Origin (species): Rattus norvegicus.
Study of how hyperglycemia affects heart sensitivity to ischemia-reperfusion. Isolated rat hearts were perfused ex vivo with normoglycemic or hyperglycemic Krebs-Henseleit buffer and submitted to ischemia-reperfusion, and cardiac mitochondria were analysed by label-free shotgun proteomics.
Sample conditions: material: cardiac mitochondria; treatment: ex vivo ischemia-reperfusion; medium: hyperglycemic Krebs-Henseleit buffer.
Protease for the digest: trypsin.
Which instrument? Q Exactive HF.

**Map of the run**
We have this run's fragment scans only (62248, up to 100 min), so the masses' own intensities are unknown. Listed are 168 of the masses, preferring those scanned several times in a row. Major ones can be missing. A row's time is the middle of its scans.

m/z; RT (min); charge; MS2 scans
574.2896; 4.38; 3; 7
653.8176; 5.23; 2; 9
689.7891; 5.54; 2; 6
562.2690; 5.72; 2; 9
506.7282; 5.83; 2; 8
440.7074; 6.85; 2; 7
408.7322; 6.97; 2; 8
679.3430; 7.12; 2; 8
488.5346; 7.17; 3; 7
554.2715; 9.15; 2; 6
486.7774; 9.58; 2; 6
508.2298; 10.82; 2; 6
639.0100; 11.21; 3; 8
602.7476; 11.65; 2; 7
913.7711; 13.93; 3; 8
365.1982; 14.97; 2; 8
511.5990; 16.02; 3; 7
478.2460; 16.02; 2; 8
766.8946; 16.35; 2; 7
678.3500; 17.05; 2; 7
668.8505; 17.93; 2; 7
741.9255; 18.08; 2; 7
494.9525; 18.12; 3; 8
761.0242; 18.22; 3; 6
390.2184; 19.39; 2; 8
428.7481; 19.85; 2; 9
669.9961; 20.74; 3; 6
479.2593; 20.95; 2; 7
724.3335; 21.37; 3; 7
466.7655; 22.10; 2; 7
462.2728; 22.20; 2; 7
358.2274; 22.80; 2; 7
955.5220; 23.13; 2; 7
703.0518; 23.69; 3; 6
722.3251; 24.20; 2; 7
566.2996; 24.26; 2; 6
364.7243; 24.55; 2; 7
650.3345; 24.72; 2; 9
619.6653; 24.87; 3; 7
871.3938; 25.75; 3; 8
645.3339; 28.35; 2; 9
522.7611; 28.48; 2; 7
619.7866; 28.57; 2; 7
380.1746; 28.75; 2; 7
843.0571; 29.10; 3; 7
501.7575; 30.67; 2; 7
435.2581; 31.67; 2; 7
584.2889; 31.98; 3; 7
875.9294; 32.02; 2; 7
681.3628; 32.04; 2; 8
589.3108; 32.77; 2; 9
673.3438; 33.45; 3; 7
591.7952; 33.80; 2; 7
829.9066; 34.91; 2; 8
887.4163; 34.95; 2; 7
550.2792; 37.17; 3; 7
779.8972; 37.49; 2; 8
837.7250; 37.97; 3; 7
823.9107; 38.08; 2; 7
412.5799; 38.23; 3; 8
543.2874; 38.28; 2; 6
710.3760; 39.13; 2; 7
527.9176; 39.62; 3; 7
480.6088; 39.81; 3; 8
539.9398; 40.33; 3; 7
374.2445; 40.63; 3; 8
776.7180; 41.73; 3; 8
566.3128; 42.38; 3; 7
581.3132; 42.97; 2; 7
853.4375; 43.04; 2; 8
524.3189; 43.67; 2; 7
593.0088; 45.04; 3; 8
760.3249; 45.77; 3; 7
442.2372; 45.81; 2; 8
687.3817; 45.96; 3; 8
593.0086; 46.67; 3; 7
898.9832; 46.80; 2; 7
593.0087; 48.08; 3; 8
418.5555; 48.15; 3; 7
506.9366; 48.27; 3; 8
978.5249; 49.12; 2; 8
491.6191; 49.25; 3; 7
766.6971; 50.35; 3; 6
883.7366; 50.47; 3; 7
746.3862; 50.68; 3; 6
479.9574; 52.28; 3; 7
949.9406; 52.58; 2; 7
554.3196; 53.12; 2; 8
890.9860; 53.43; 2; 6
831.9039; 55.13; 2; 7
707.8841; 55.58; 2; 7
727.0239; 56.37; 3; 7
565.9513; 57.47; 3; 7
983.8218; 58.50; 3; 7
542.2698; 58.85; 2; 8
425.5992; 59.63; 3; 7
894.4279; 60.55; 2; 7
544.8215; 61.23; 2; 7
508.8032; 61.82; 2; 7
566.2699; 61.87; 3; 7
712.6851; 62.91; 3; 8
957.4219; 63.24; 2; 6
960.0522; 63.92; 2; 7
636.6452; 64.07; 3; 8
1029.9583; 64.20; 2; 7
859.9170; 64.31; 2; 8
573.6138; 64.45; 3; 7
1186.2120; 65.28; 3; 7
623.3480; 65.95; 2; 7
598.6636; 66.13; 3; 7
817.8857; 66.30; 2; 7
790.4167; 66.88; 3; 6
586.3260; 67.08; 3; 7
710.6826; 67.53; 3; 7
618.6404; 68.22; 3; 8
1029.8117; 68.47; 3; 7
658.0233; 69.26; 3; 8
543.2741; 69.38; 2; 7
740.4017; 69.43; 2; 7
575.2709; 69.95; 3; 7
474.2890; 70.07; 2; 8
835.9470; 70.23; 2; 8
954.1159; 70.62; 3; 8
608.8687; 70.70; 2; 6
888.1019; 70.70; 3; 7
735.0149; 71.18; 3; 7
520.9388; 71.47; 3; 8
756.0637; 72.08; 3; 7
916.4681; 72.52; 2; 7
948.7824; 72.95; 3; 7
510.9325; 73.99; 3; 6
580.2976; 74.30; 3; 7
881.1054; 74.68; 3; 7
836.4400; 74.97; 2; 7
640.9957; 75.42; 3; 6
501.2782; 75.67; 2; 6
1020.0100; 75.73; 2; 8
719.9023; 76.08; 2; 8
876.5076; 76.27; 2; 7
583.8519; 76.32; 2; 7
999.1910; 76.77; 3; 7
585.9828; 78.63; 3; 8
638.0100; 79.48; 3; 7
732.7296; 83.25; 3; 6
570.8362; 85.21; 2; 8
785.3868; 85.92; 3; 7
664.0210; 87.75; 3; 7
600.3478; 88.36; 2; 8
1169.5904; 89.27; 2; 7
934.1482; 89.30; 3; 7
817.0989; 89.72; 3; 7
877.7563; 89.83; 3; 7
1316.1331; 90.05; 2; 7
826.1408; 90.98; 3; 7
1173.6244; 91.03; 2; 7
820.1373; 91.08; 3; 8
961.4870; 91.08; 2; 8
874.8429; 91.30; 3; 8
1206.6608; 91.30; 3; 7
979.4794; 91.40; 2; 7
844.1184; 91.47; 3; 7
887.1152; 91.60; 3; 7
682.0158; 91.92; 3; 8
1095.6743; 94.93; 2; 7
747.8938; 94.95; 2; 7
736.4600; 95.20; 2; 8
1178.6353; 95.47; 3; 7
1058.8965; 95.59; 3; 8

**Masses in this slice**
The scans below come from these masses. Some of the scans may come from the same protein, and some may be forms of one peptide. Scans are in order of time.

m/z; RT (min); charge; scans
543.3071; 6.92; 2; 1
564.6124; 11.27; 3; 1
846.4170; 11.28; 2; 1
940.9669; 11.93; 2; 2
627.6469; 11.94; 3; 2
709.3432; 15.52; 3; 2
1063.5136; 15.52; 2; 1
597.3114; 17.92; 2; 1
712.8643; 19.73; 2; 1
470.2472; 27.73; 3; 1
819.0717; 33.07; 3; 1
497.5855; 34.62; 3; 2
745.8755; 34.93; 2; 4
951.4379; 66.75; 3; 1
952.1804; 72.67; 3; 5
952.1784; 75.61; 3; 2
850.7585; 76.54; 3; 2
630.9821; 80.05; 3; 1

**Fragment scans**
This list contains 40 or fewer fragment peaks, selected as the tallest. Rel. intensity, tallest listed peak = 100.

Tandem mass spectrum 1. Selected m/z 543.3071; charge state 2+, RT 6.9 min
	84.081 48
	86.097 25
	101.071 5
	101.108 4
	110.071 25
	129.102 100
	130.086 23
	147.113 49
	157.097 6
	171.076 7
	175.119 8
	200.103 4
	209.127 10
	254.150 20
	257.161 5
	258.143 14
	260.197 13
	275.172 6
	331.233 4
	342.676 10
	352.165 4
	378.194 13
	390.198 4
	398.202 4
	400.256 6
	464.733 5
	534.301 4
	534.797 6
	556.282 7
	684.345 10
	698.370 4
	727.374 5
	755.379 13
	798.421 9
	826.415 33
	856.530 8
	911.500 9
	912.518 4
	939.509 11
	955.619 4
Likeliest peptide: RAQAEQAALK - more likely than not
Annotation: 84.081 -> imm K-NH3, 86.097 -> imm L/I, 101.071 -> imm Q, 101.108 -> imm K, 129.102 -> y1-H2O+, 130.086 -> y1-NH3+, 147.113 -> y1+, 200.103 -> int(AQ), 260.197 -> y2+, 331.233 -> y3+, 342.676 -> b6++, 378.194 -> b7++, 534.301 -> p-H2O++, 534.797 -> p-NH3++, 556.282 -> b5+, 684.345 -> b6+, 755.379 -> b7+, 798.421 -> a8+, 826.415 -> b8+, 911.500 -> y9-H2O+, 939.509 -> b9+

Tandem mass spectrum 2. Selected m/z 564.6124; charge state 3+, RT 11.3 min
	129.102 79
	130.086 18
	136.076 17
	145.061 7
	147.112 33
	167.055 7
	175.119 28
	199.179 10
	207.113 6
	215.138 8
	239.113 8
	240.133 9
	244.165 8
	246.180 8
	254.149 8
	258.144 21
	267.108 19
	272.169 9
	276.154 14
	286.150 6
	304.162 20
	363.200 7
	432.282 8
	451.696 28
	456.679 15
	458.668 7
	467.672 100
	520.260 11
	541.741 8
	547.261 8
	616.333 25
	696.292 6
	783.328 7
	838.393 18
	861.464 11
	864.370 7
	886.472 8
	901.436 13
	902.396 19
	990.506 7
Likeliest peptide: SGEKITHTGQVYDEK - almost certain
Annotation: 129.102 -> y1-H2O+, 130.086 -> y1-NH3+, 136.076 -> imm Y, 145.061 -> b2+, 147.112 -> y1+, 258.144 -> b5++, 276.154 -> y2+, 520.260 -> b10++, 616.333 -> b6+, 838.393 -> y7+
Apparently also in the isolation window: HESQVDSVVK (2+, m/z 564.29): 246.180 -> y2+, 267.108 -> b2+, 432.282 -> y4+, 696.292 -> b6+, 783.328 -> b7+, 861.464 -> y8+, 990.506 -> y9+

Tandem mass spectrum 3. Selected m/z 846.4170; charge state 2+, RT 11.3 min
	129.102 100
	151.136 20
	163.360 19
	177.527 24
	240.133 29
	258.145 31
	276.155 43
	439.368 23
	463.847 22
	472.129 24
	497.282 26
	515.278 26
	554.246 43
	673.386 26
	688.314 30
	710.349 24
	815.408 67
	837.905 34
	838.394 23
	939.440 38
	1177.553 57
Likeliest peptide: SGEKITHTGQVYDEK - highly likely
Annotation: 129.102 -> y1-H2O+, 258.145 -> y2-H2O+, 276.155 -> y2+, 515.278 -> b5+, 554.246 -> y4+, 837.905 -> p-NH3++, 838.394 -> y7+, 939.440 -> y8+, 1177.553 -> y10+

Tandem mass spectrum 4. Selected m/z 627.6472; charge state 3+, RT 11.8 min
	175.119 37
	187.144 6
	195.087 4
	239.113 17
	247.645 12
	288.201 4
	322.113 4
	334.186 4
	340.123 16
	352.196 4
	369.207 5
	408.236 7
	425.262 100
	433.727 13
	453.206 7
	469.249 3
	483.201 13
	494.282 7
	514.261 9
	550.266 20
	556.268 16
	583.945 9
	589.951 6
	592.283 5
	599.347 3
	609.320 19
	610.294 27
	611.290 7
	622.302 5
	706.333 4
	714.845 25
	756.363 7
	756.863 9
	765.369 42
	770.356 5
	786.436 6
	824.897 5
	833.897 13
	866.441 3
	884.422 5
Likeliest peptide: ITHTGQVYDEKDYRR - almost certain
Annotation: 175.119 -> y1+, 187.144 -> a2+, 239.113 -> int(TH), 247.645 -> y3++, 334.186 -> b3-H2O+, 352.196 -> b3+, 433.727 -> y6++, 494.282 -> y3+, 556.268 -> y13+++, 589.951 -> y14+++, 592.283 -> y4-NH3+, 622.302 -> y9++, 706.333 -> y11-NH3++, 714.845 -> y11++, 756.363 -> y12-H2O++, 756.863 -> y12-H2O++ isotope, 765.369 -> y12++, 824.897 -> y13-H2O++, 833.897 -> y13++, 866.441 -> y6+, 884.422 -> y14++

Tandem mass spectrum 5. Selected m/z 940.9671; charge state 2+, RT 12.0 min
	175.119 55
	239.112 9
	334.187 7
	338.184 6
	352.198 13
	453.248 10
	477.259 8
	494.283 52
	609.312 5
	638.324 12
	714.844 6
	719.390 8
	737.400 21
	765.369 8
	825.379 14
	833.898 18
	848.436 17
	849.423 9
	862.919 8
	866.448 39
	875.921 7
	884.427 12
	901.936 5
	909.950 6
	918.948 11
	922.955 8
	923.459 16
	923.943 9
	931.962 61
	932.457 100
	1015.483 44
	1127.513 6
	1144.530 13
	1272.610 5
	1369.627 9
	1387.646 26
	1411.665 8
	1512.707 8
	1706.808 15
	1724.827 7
The same neutral mass as scan 4, in a different charge state and at about the same time. The peaks in common include that scan's b3+, y1+, y3+, y6+, y11++, y12++, y13++ and y14++.
Likeliest peptide: ITHTGQVYDEKDYRR - almost certain
Annotation: 175.119 -> y1+, 239.112 -> int(TH), 334.187 -> b3-H2O+, 352.198 -> b3+, 453.248 -> b4+, 477.259 -> y3-NH3+, 494.283 -> y3+, 609.312 -> y4+, 638.324 -> b6+, 714.844 -> y11++, 719.390 -> b7-H2O+, 737.400 -> b7+, 765.369 -> y12++, 825.379 -> y13-NH3++, 833.898 -> y13++, 848.436 -> y6-H2O+, 849.423 -> y6-NH3+, 866.448 -> y6+, 884.427 -> y14++, 931.962 -> p-H2O++, 932.457 -> p-NH3++, 1015.483 -> b9+, 1144.530 -> b10+, 1272.610 -> b11+, 1369.627 -> b12-H2O+, 1387.646 -> b12+, 1411.665 -> y11-NH3+, 1512.707 -> y12-NH3+, 1706.808 -> b14+

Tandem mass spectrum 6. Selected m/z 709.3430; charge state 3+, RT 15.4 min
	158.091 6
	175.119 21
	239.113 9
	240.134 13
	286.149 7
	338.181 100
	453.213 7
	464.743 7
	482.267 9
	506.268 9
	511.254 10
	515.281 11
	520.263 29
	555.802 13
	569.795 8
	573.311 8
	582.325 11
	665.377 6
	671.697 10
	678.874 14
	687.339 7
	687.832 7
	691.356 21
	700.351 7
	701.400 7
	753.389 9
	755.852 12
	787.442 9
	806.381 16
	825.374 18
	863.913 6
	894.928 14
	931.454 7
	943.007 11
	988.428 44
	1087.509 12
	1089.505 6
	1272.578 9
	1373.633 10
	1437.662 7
Against scan 3, the neutral mass is about 434.19 Da heavier. The peaks in common include scan 3's b5+. Moved by the same mass: that scan's y4+ to 988.428 (y7+ here), y7+ to 1272.578 (y10+ here), y8+ to 1373.633 (y11+ here).
Likeliest peptide: SGEKITHTGQVYDEKDYR - almost certain
Annotation: 158.091 -> y1-NH3+, 175.119 -> y1+, 239.113 -> int(TH), 338.181 -> y2+, 453.213 -> y3+, 511.254 -> b10-H2O++, 515.281 -> b5+, 520.263 -> b10++, 569.795 -> b11++, 753.389 -> b7+, 755.852 -> y12++, 806.381 -> y13++, 825.374 -> y6+, 894.928 -> b16++, 988.428 -> y7+, 1087.509 -> y8+, 1272.578 -> y10+, 1373.633 -> y11+

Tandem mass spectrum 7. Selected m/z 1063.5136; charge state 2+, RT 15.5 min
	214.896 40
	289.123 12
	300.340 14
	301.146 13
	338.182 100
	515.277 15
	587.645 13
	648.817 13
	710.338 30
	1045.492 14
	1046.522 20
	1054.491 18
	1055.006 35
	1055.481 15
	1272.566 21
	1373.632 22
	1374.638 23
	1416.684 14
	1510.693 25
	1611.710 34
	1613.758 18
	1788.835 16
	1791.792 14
The same neutral mass as scan 6, in a different charge state and at about the same time. Shared peaks include scan 6's b5+, y2+, y10+ and y11+.
Likeliest peptide: SGEKITHTGQVYDEKDYR - highly likely
Annotation: 338.182 -> y2+, 515.277 -> b5+, 710.338 -> y5+, 1054.491 -> p-H2O++, 1055.006 -> p-NH3++, 1272.566 -> y10+, 1373.632 -> y11+, 1374.638 -> y11+ isotope, 1416.684 -> b13+, 1510.693 -> y12+, 1611.710 -> y13+, 1788.835 -> b16+

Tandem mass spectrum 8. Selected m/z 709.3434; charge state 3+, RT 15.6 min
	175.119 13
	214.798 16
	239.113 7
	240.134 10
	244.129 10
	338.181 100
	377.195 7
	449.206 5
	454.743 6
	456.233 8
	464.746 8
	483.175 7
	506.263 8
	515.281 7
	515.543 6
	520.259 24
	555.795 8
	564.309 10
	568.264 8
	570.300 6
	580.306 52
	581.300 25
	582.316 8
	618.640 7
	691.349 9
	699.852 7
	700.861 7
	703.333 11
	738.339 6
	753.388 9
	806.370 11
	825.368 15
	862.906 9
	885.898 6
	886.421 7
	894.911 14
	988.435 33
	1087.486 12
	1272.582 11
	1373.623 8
Same precursor as scan 6 and at about the same time. The peaks in common include scan 6's y1+, y2+, y6+, y7+, y8+, y10+, y11+ and y13++.
Likeliest peptide: SGEKITHTGQVYDEKDYR - almost certain
Annotation: 175.119 -> y1+, 239.113 -> int(TH), 244.129 -> int(KD), 338.181 -> y2+, 377.195 -> b7++, 456.233 -> b9++, 515.281 -> b5+, 520.259 -> b10++, 581.300 -> y4+, 703.333 -> p-H2O+++, 753.388 -> b7+, 806.370 -> y13++, 825.368 -> y6+, 862.906 -> y14++, 885.898 -> b16-H2O++, 886.421 -> b16-NH3++, 894.911 -> b16++, 988.435 -> y7+, 1087.486 -> y8+, 1272.582 -> y10+, 1373.623 -> y11+

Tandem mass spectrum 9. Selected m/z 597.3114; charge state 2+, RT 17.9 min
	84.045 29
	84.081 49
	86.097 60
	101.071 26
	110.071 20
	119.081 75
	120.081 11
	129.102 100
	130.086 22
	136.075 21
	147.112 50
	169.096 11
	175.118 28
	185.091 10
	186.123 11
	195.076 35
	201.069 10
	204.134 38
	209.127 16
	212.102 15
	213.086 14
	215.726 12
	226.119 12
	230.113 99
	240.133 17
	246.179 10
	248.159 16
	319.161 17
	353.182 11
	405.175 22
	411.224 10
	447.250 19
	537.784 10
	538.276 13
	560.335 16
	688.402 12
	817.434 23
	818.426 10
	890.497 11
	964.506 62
Likeliest peptide: TQFEQLKDGK - almost certain
Annotation: 84.045 -> imm E-H2O, 84.081 -> imm K-NH3, 86.097 -> imm L/I, 101.071 -> imm Q, 120.081 -> imm F, 129.102 -> y1-H2O+, 130.086 -> y1-NH3+, 147.112 -> y1+, 186.123 -> y2-H2O+, 204.134 -> y2+, 212.102 -> b2-H2O+, 213.086 -> b2-NH3+, 230.113 -> b2+, 319.161 -> y3+, 405.175 -> int(QFE), 447.250 -> y4+, 537.784 -> y9-H2O++, 538.276 -> y9-NH3++, 560.335 -> y5+, 688.402 -> y6+, 817.434 -> y7+, 964.506 -> y8+

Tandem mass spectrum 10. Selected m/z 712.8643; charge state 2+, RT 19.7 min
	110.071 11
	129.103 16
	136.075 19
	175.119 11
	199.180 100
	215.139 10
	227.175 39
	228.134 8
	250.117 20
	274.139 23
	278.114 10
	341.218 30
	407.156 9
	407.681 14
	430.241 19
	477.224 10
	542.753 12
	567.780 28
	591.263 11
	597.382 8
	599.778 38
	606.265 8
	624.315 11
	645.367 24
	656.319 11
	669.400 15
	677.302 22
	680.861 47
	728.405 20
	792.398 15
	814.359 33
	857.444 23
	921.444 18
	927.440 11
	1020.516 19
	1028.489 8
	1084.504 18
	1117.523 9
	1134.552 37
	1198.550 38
Likeliest peptide: LINYEM[Oxidation]SKRPSA - almost certain
Annotation: 136.075 -> imm Y, 199.180 -> a2+, 227.175 -> b2+, 228.134 -> int(IN), 250.117 -> int(NY-CO), 274.139 -> y3+, 278.114 -> int(NY), 341.218 -> b3+, 407.156 -> int(NYE), 430.241 -> y4+, 542.753 -> y9++, 567.780 -> b9-NH3++, 591.263 -> y10-NH3++, 599.778 -> y10++, 645.367 -> y6+, 656.319 -> y11++, 680.861 -> p-CH4SO++, 728.405 -> y7-CH4SO+, 792.398 -> y7+, 857.444 -> y8-CH4SO+, 921.444 -> y8+, 1084.504 -> y9+, 1134.552 -> b9-NH3+, 1198.550 -> y10+
Apparently also in the isolation window: GSSYTIHAEGNMR (2+, m/z 711.83): 175.119 -> y1+, 477.224 -> y4+, 606.265 -> y5+, 677.302 -> y6+, 814.359 -> y7+, 927.440 -> y8+, 1028.489 -> y9+

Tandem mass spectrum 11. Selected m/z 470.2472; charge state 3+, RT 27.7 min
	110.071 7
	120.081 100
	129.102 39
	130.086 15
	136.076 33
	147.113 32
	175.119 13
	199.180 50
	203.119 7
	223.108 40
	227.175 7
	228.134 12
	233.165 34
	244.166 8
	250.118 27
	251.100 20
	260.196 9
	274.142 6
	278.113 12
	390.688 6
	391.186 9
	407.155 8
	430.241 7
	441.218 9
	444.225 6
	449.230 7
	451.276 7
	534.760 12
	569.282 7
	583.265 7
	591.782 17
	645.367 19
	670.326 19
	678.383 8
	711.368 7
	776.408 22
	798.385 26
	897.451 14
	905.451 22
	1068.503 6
Against scan 10, the neutral mass is about 15.99 Da lighter. Recurring here: scan 10's b2+, y3+, y4+ and y6+. Moved by the same mass, divided by the ion's charge: scan 10's y7+ to 776.408, y8+ to 905.451, y9++ to 534.760, y10++ to 591.782.
Likeliest peptide: LINYEMSKRPSA - almost certain
Annotation: 136.076 -> imm Y, 199.180 -> a2+, 227.175 -> b2+, 274.142 -> y3+, 407.155 -> int(NYE), 430.241 -> y4+, 444.225 -> y8-H2O++, 534.760 -> y9++, 583.265 -> y10-NH3++, 591.782 -> y10++, 645.367 -> y6+, 776.408 -> y7+, 905.451 -> y8+
Apparently also in the isolation window: FLSYVQTQHER (3+, m/z 469.90): 175.119 -> y1+, 441.218 -> y3+, 569.282 -> y4+, 670.326 -> y5+, 798.385 -> y6+, 897.451 -> y7+

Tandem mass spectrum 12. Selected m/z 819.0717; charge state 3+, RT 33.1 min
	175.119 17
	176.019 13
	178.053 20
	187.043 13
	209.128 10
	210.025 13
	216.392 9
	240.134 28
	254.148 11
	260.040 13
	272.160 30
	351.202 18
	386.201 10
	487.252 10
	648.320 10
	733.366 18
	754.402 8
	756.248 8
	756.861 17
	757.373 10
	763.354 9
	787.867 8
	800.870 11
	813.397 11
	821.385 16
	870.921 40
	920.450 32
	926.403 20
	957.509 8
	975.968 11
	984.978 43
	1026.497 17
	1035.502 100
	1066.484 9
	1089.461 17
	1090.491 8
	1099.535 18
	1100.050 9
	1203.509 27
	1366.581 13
Likeliest peptide: GAEKTEVVETTQVYTEEETRR - highly likely
Annotation: 175.119 -> y1+, 386.201 -> b4+, 487.252 -> b5+, 733.366 -> y18+++, 756.861 -> y12++, 813.397 -> p-NH3+++, 821.385 -> y13++, 870.921 -> y14++, 920.450 -> y7+, 975.968 -> y16-H2O++, 984.978 -> y16++, 1026.497 -> b10-H2O+, 1035.502 -> y17++, 1066.484 -> y8-NH3+, 1099.535 -> y18++
Apparently also in the isolation window: TGLYNYYDDEKEK (2+, m/z 819.37): 272.160 -> b3+, 648.320 -> y5+, 926.403 -> y7+, 1203.509 -> y9+, 1366.581 -> y10+

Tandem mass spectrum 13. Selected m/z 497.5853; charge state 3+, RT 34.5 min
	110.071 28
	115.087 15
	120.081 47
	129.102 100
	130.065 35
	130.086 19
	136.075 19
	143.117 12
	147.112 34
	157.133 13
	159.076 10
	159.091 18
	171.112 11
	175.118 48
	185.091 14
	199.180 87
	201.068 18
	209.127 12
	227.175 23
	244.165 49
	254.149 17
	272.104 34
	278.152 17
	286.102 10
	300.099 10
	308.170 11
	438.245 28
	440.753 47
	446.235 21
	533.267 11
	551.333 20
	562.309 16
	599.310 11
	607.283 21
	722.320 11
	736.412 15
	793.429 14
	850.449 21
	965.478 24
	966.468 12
Likeliest peptide: IIAC[Nethylmaleimide]DGGGGALGHPK - almost certain
Annotation: 110.071 -> imm H, 129.102 -> y1-H2O+, 130.086 -> y1-NH3+, 147.112 -> y1+, 199.180 -> a2+, 227.175 -> b2+, 244.165 -> y2+, 308.170 -> int(LGH), 438.245 -> y4+, 551.333 -> y5+, 736.412 -> y8+, 793.429 -> y9+, 850.449 -> y10+, 965.478 -> y11+

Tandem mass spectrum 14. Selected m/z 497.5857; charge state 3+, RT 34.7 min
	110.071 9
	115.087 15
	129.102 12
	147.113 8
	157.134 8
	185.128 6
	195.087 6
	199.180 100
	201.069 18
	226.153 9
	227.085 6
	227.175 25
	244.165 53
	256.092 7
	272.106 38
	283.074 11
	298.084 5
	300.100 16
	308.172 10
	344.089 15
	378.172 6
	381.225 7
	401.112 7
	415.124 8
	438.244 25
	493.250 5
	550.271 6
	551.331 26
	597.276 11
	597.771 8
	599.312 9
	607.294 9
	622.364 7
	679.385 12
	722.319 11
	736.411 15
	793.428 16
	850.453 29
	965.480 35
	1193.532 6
Same precursor as scan 13 and at about the same time. Recurring here: that scan's y1+, y2+, y4+, y5+, y8+, y9+, y10+ and y11+.
Likeliest peptide: IIAC[Nethylmaleimide]DGGGGALGHPK - almost certain
Annotation: 110.071 -> imm H, 129.102 -> y1-H2O+, 147.113 -> y1+, 157.134 -> int(IA-CO), 185.128 -> int(IA), 195.087 -> int(GH), 199.180 -> a2+, 226.153 -> y2-H2O+, 227.175 -> b2+, 244.165 -> y2+, 272.106 -> int(AC[Nethylmaleimide]-CO), 300.100 -> int(AC[Nethylmaleimide]), 308.172 -> int(LGH), 344.089 -> int(C[Nethylmaleimide]D), 381.225 -> y3+, 401.112 -> int(C[Nethylmaleimide]DG), 438.244 -> y4+, 551.331 -> y5+, 597.276 -> y12++, 622.364 -> y6+, 679.385 -> y7+, 736.411 -> y8+, 793.428 -> y9+, 850.453 -> y10+, 965.480 -> y11+, 1193.532 -> y12+

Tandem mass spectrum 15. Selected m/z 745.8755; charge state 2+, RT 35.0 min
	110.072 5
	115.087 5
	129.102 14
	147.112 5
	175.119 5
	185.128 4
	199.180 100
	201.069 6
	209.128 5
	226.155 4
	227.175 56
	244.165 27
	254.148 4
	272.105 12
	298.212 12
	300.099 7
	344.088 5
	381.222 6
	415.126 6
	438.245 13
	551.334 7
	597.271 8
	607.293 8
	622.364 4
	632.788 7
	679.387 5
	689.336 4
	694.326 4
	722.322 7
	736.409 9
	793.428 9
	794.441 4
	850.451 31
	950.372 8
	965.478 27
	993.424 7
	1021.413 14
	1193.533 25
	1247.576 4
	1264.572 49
The same neutral mass as scan 14, in a different charge state and at about the same time. Recurring here: scan 14's y6+, y7+, y8+, y9+, y10+, y11+, y12+ and y12++.
Likeliest peptide: IIAC[Nethylmaleimide]DGGGGALGHPK - almost certain
Annotation: 110.072 -> imm H, 129.102 -> y1-H2O+, 147.112 -> y1+, 185.128 -> int(IA), 199.180 -> a2+, 226.155 -> y2-H2O+, 227.175 -> b2+, 244.165 -> y2+, 272.105 -> int(AC[Nethylmaleimide]-CO), 298.212 -> b3+, 300.099 -> int(AC[Nethylmaleimide]), 344.088 -> int(C[Nethylmaleimide]D), 381.222 -> y3+, 415.126 -> int(AC[Nethylmaleimide]D), 438.245 -> y4+, 597.271 -> y12++, 622.364 -> y6+, 632.788 -> y13++, 679.387 -> y7+, 689.336 -> y14++, 736.409 -> y8+, 793.428 -> y9+, 850.451 -> y10+, 965.478 -> y11+, 1193.533 -> y12+, 1247.576 -> b13+, 1264.572 -> y13+

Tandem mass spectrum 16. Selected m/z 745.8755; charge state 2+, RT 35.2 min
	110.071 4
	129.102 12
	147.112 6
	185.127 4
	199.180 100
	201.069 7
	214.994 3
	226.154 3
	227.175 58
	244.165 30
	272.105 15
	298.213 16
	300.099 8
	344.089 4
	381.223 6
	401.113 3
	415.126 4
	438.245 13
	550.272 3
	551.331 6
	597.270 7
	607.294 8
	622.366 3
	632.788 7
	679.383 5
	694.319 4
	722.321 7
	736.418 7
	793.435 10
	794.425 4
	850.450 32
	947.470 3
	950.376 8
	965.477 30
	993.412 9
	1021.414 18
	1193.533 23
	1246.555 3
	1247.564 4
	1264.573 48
The same precursor as scan 15 and at about the same time. Recurring here: that scan's y7+, y9+, y10+, y11+, y12+, y12++, y13+ and y13++.
Likeliest peptide: IIAC[Nethylmaleimide]DGGGGALGHPK - almost certain
Annotation: 110.071 -> imm H, 129.102 -> y1-H2O+, 147.112 -> y1+, 185.127 -> int(IA), 199.180 -> a2+, 226.154 -> y2-H2O+, 227.175 -> b2+, 244.165 -> y2+, 272.105 -> int(AC[Nethylmaleimide]-CO), 298.213 -> b3+, 300.099 -> int(AC[Nethylmaleimide]), 344.089 -> int(C[Nethylmaleimide]D), 381.223 -> y3+, 401.113 -> int(C[Nethylmaleimide]DG), 415.126 -> int(AC[Nethylmaleimide]D), 438.245 -> y4+, 551.331 -> y5+, 597.270 -> y12++, 622.366 -> y6+, 632.788 -> y13++, 679.383 -> y7+, 793.435 -> y9+, 850.450 -> y10+, 947.470 -> y11-H2O+, 965.477 -> y11+, 1193.533 -> y12+, 1246.555 -> y13-H2O+, 1247.564 -> y13-H2O+ isotope, 1264.573 -> y13+

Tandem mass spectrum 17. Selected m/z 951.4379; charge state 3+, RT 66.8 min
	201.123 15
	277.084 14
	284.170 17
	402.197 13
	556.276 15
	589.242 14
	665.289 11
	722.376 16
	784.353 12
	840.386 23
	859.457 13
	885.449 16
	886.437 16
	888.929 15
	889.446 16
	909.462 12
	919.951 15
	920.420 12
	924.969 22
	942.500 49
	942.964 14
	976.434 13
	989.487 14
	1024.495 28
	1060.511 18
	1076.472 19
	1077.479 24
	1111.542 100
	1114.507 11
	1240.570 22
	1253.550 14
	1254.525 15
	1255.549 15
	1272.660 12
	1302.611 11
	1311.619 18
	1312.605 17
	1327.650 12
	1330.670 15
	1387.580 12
Likeliest peptide: ALPN[Deamidated]GRDALDGPSM[Oxidation]EAEPEYTFEGLR - more likely than not
Annotation: 556.276 -> y9++, 722.376 -> y6+, 885.449 -> y7+, 909.462 -> b9+, 1024.495 -> b10+, 1111.542 -> y9+, 1240.570 -> y10+, 1254.525 -> b23++, 1311.619 -> y11+

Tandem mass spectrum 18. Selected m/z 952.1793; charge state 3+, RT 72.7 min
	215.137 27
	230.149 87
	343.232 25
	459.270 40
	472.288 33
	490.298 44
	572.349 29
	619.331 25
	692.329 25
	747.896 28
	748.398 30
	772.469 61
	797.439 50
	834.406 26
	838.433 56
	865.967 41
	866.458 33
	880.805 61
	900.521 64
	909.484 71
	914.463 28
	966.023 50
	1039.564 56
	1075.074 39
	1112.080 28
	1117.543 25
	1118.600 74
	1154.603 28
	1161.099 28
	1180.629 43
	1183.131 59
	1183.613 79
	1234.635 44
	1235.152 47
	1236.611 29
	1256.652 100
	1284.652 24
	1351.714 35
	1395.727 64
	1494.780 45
Likeliest peptide: unknown

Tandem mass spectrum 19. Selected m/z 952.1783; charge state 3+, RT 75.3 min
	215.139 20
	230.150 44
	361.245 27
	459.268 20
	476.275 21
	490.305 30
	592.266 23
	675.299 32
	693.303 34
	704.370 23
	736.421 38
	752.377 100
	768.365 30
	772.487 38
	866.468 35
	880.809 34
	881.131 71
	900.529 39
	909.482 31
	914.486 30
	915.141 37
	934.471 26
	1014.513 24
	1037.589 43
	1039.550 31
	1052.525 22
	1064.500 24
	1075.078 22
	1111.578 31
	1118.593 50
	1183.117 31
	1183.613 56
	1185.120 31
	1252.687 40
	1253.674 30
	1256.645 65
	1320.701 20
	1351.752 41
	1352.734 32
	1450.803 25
Likeliest peptide: TLKPEEQRQALRN[Deamidated]LELHYQAFLR - less likely / TLKPEEQRQ[Deamidated]ALRNLELHYQAFLR - less likely / TLKPEEQ[Deamidated]RQALRNLELHYQAFLR - less likely
The fragments leave the site open.
Annotation, assuming the first: 215.139 -> b2+, 934.471 -> y7+, 1256.645 -> y20++, 1320.701 -> y21++, 1450.803 -> b12+

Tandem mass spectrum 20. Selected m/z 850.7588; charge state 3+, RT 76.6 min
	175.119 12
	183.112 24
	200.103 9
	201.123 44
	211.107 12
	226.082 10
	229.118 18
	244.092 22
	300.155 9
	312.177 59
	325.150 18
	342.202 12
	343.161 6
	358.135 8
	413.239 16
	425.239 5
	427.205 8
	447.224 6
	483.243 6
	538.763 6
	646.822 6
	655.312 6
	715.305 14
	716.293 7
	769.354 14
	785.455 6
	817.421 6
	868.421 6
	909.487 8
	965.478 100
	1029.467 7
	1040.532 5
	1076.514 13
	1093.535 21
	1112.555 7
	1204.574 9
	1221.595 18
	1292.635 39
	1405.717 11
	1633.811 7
Likeliest peptide: EVNENFAIDLIAQQPVNEVDHR - almost certain
Annotation: 175.119 -> y1+, 200.103 -> int(AQ), 201.123 -> a2+, 211.107 -> b2-H2O+, 226.082 -> int(NE-H2O), 229.118 -> b2+, 244.092 -> int(NE), 300.155 -> int(AID), 312.177 -> y2+, 325.150 -> b3-H2O+, 342.202 -> int(IDL), 343.161 -> b3+, 358.135 -> int(NEN), 413.239 -> int(AIDL), 427.205 -> y3+, 447.224 -> int(FAID), 483.243 -> y8++, 538.763 -> y9-NH3++, 646.822 -> y11++, 655.312 -> y5+, 715.305 -> b6-H2O+, 716.293 -> b6-NH3+, 769.354 -> y6+, 817.421 -> y14++, 868.421 -> y7+, 909.487 -> y16++, 965.478 -> y8+, 1076.514 -> y9-NH3+, 1093.535 -> y9+, 1204.574 -> y10-NH3+, 1221.595 -> y10+, 1292.635 -> y11+, 1405.717 -> y12+, 1633.811 -> y14+

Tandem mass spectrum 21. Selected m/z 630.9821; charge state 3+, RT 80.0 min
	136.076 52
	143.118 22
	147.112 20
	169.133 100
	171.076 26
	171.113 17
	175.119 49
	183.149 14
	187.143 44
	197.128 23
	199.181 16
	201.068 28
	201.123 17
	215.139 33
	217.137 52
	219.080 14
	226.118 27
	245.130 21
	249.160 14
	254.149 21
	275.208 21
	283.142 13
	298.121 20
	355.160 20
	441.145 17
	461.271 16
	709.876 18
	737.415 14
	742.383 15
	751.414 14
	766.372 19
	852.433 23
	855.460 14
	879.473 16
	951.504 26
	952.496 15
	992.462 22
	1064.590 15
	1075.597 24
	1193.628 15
Likeliest peptide: LMC[Nethylmaleimide]PQEIVDYIADKK - almost certain
Annotation: 136.076 -> imm Y, 147.112 -> y1+, 217.137 -> a2+, 245.130 -> b2+, 275.208 -> y2+, 355.160 -> int(PQE), 461.271 -> y4+, 709.876 -> y12++, 737.415 -> y6+, 852.433 -> y7+, 951.504 -> y8+, 1064.590 -> y9+, 1193.628 -> y10+

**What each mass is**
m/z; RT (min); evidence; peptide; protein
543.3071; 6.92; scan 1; RAQAEQAALK (uncertain); Plec, if the peptide is right
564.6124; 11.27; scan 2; SGEKITHTGQVYDEK; Ndufs6
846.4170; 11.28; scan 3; SGEKITHTGQVYDEK; Ndufs6
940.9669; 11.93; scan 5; ITHTGQVYDEKDYRR; Ndufs6
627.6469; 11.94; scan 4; ITHTGQVYDEKDYRR; Ndufs6
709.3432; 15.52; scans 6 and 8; SGEKITHTGQVYDEKDYR; Ndufs6
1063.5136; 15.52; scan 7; SGEKITHTGQVYDEKDYR; Ndufs6
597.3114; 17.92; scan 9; TQFEQLKDGK; Plec
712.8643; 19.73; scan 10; LINYEM[Oxidation]SKRPSA; Mpc1
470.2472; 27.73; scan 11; LINYEMSKRPSA; Mpc1
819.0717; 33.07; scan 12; GAEKTEVVETTQVYTEEETRR; Plec
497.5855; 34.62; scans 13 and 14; IIAC[Nethylmaleimide]DGGGGALGHPK; Ndufs6
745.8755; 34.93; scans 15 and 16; IIAC[Nethylmaleimide]DGGGGALGHPK; Ndufs6
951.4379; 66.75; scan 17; ALPN[Deamidated]GRDALDGPSM[Oxidation]EAEPEYTFEGLR (uncertain); Plec, if the peptide is right
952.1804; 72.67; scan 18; unknown; -
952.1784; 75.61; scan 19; TLKPEEQRQALRN[Deamidated]LELHYQAFLR (only a guess); Plec, if the peptide is right
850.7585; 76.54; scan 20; EVNENFAIDLIAQQPVNEVDHR; Ndufs6
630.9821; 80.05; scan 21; LMC[Nethylmaleimide]PQEIVDYIADKK; Ndufab1

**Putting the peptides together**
- Scans 2, 3, 4, 5, 6, 7, 8, 13, 14, 15, 16 and 20: 5 peptides of NADH dehydrogenase [ubiquinone] iron-sulfur protein 6, mitochondrial (Ndufs6, D3ZCZ9). These scans cover residues 27-45 and 54-90 of its 116 residues.
- Scans 9 and 12: 2 peptides of Plectin (Plec, P30427). These scans cover residues 3466-3475 and 3685-3705 of its 4687 residues. Scans 1, 17 and 19 may belong here too.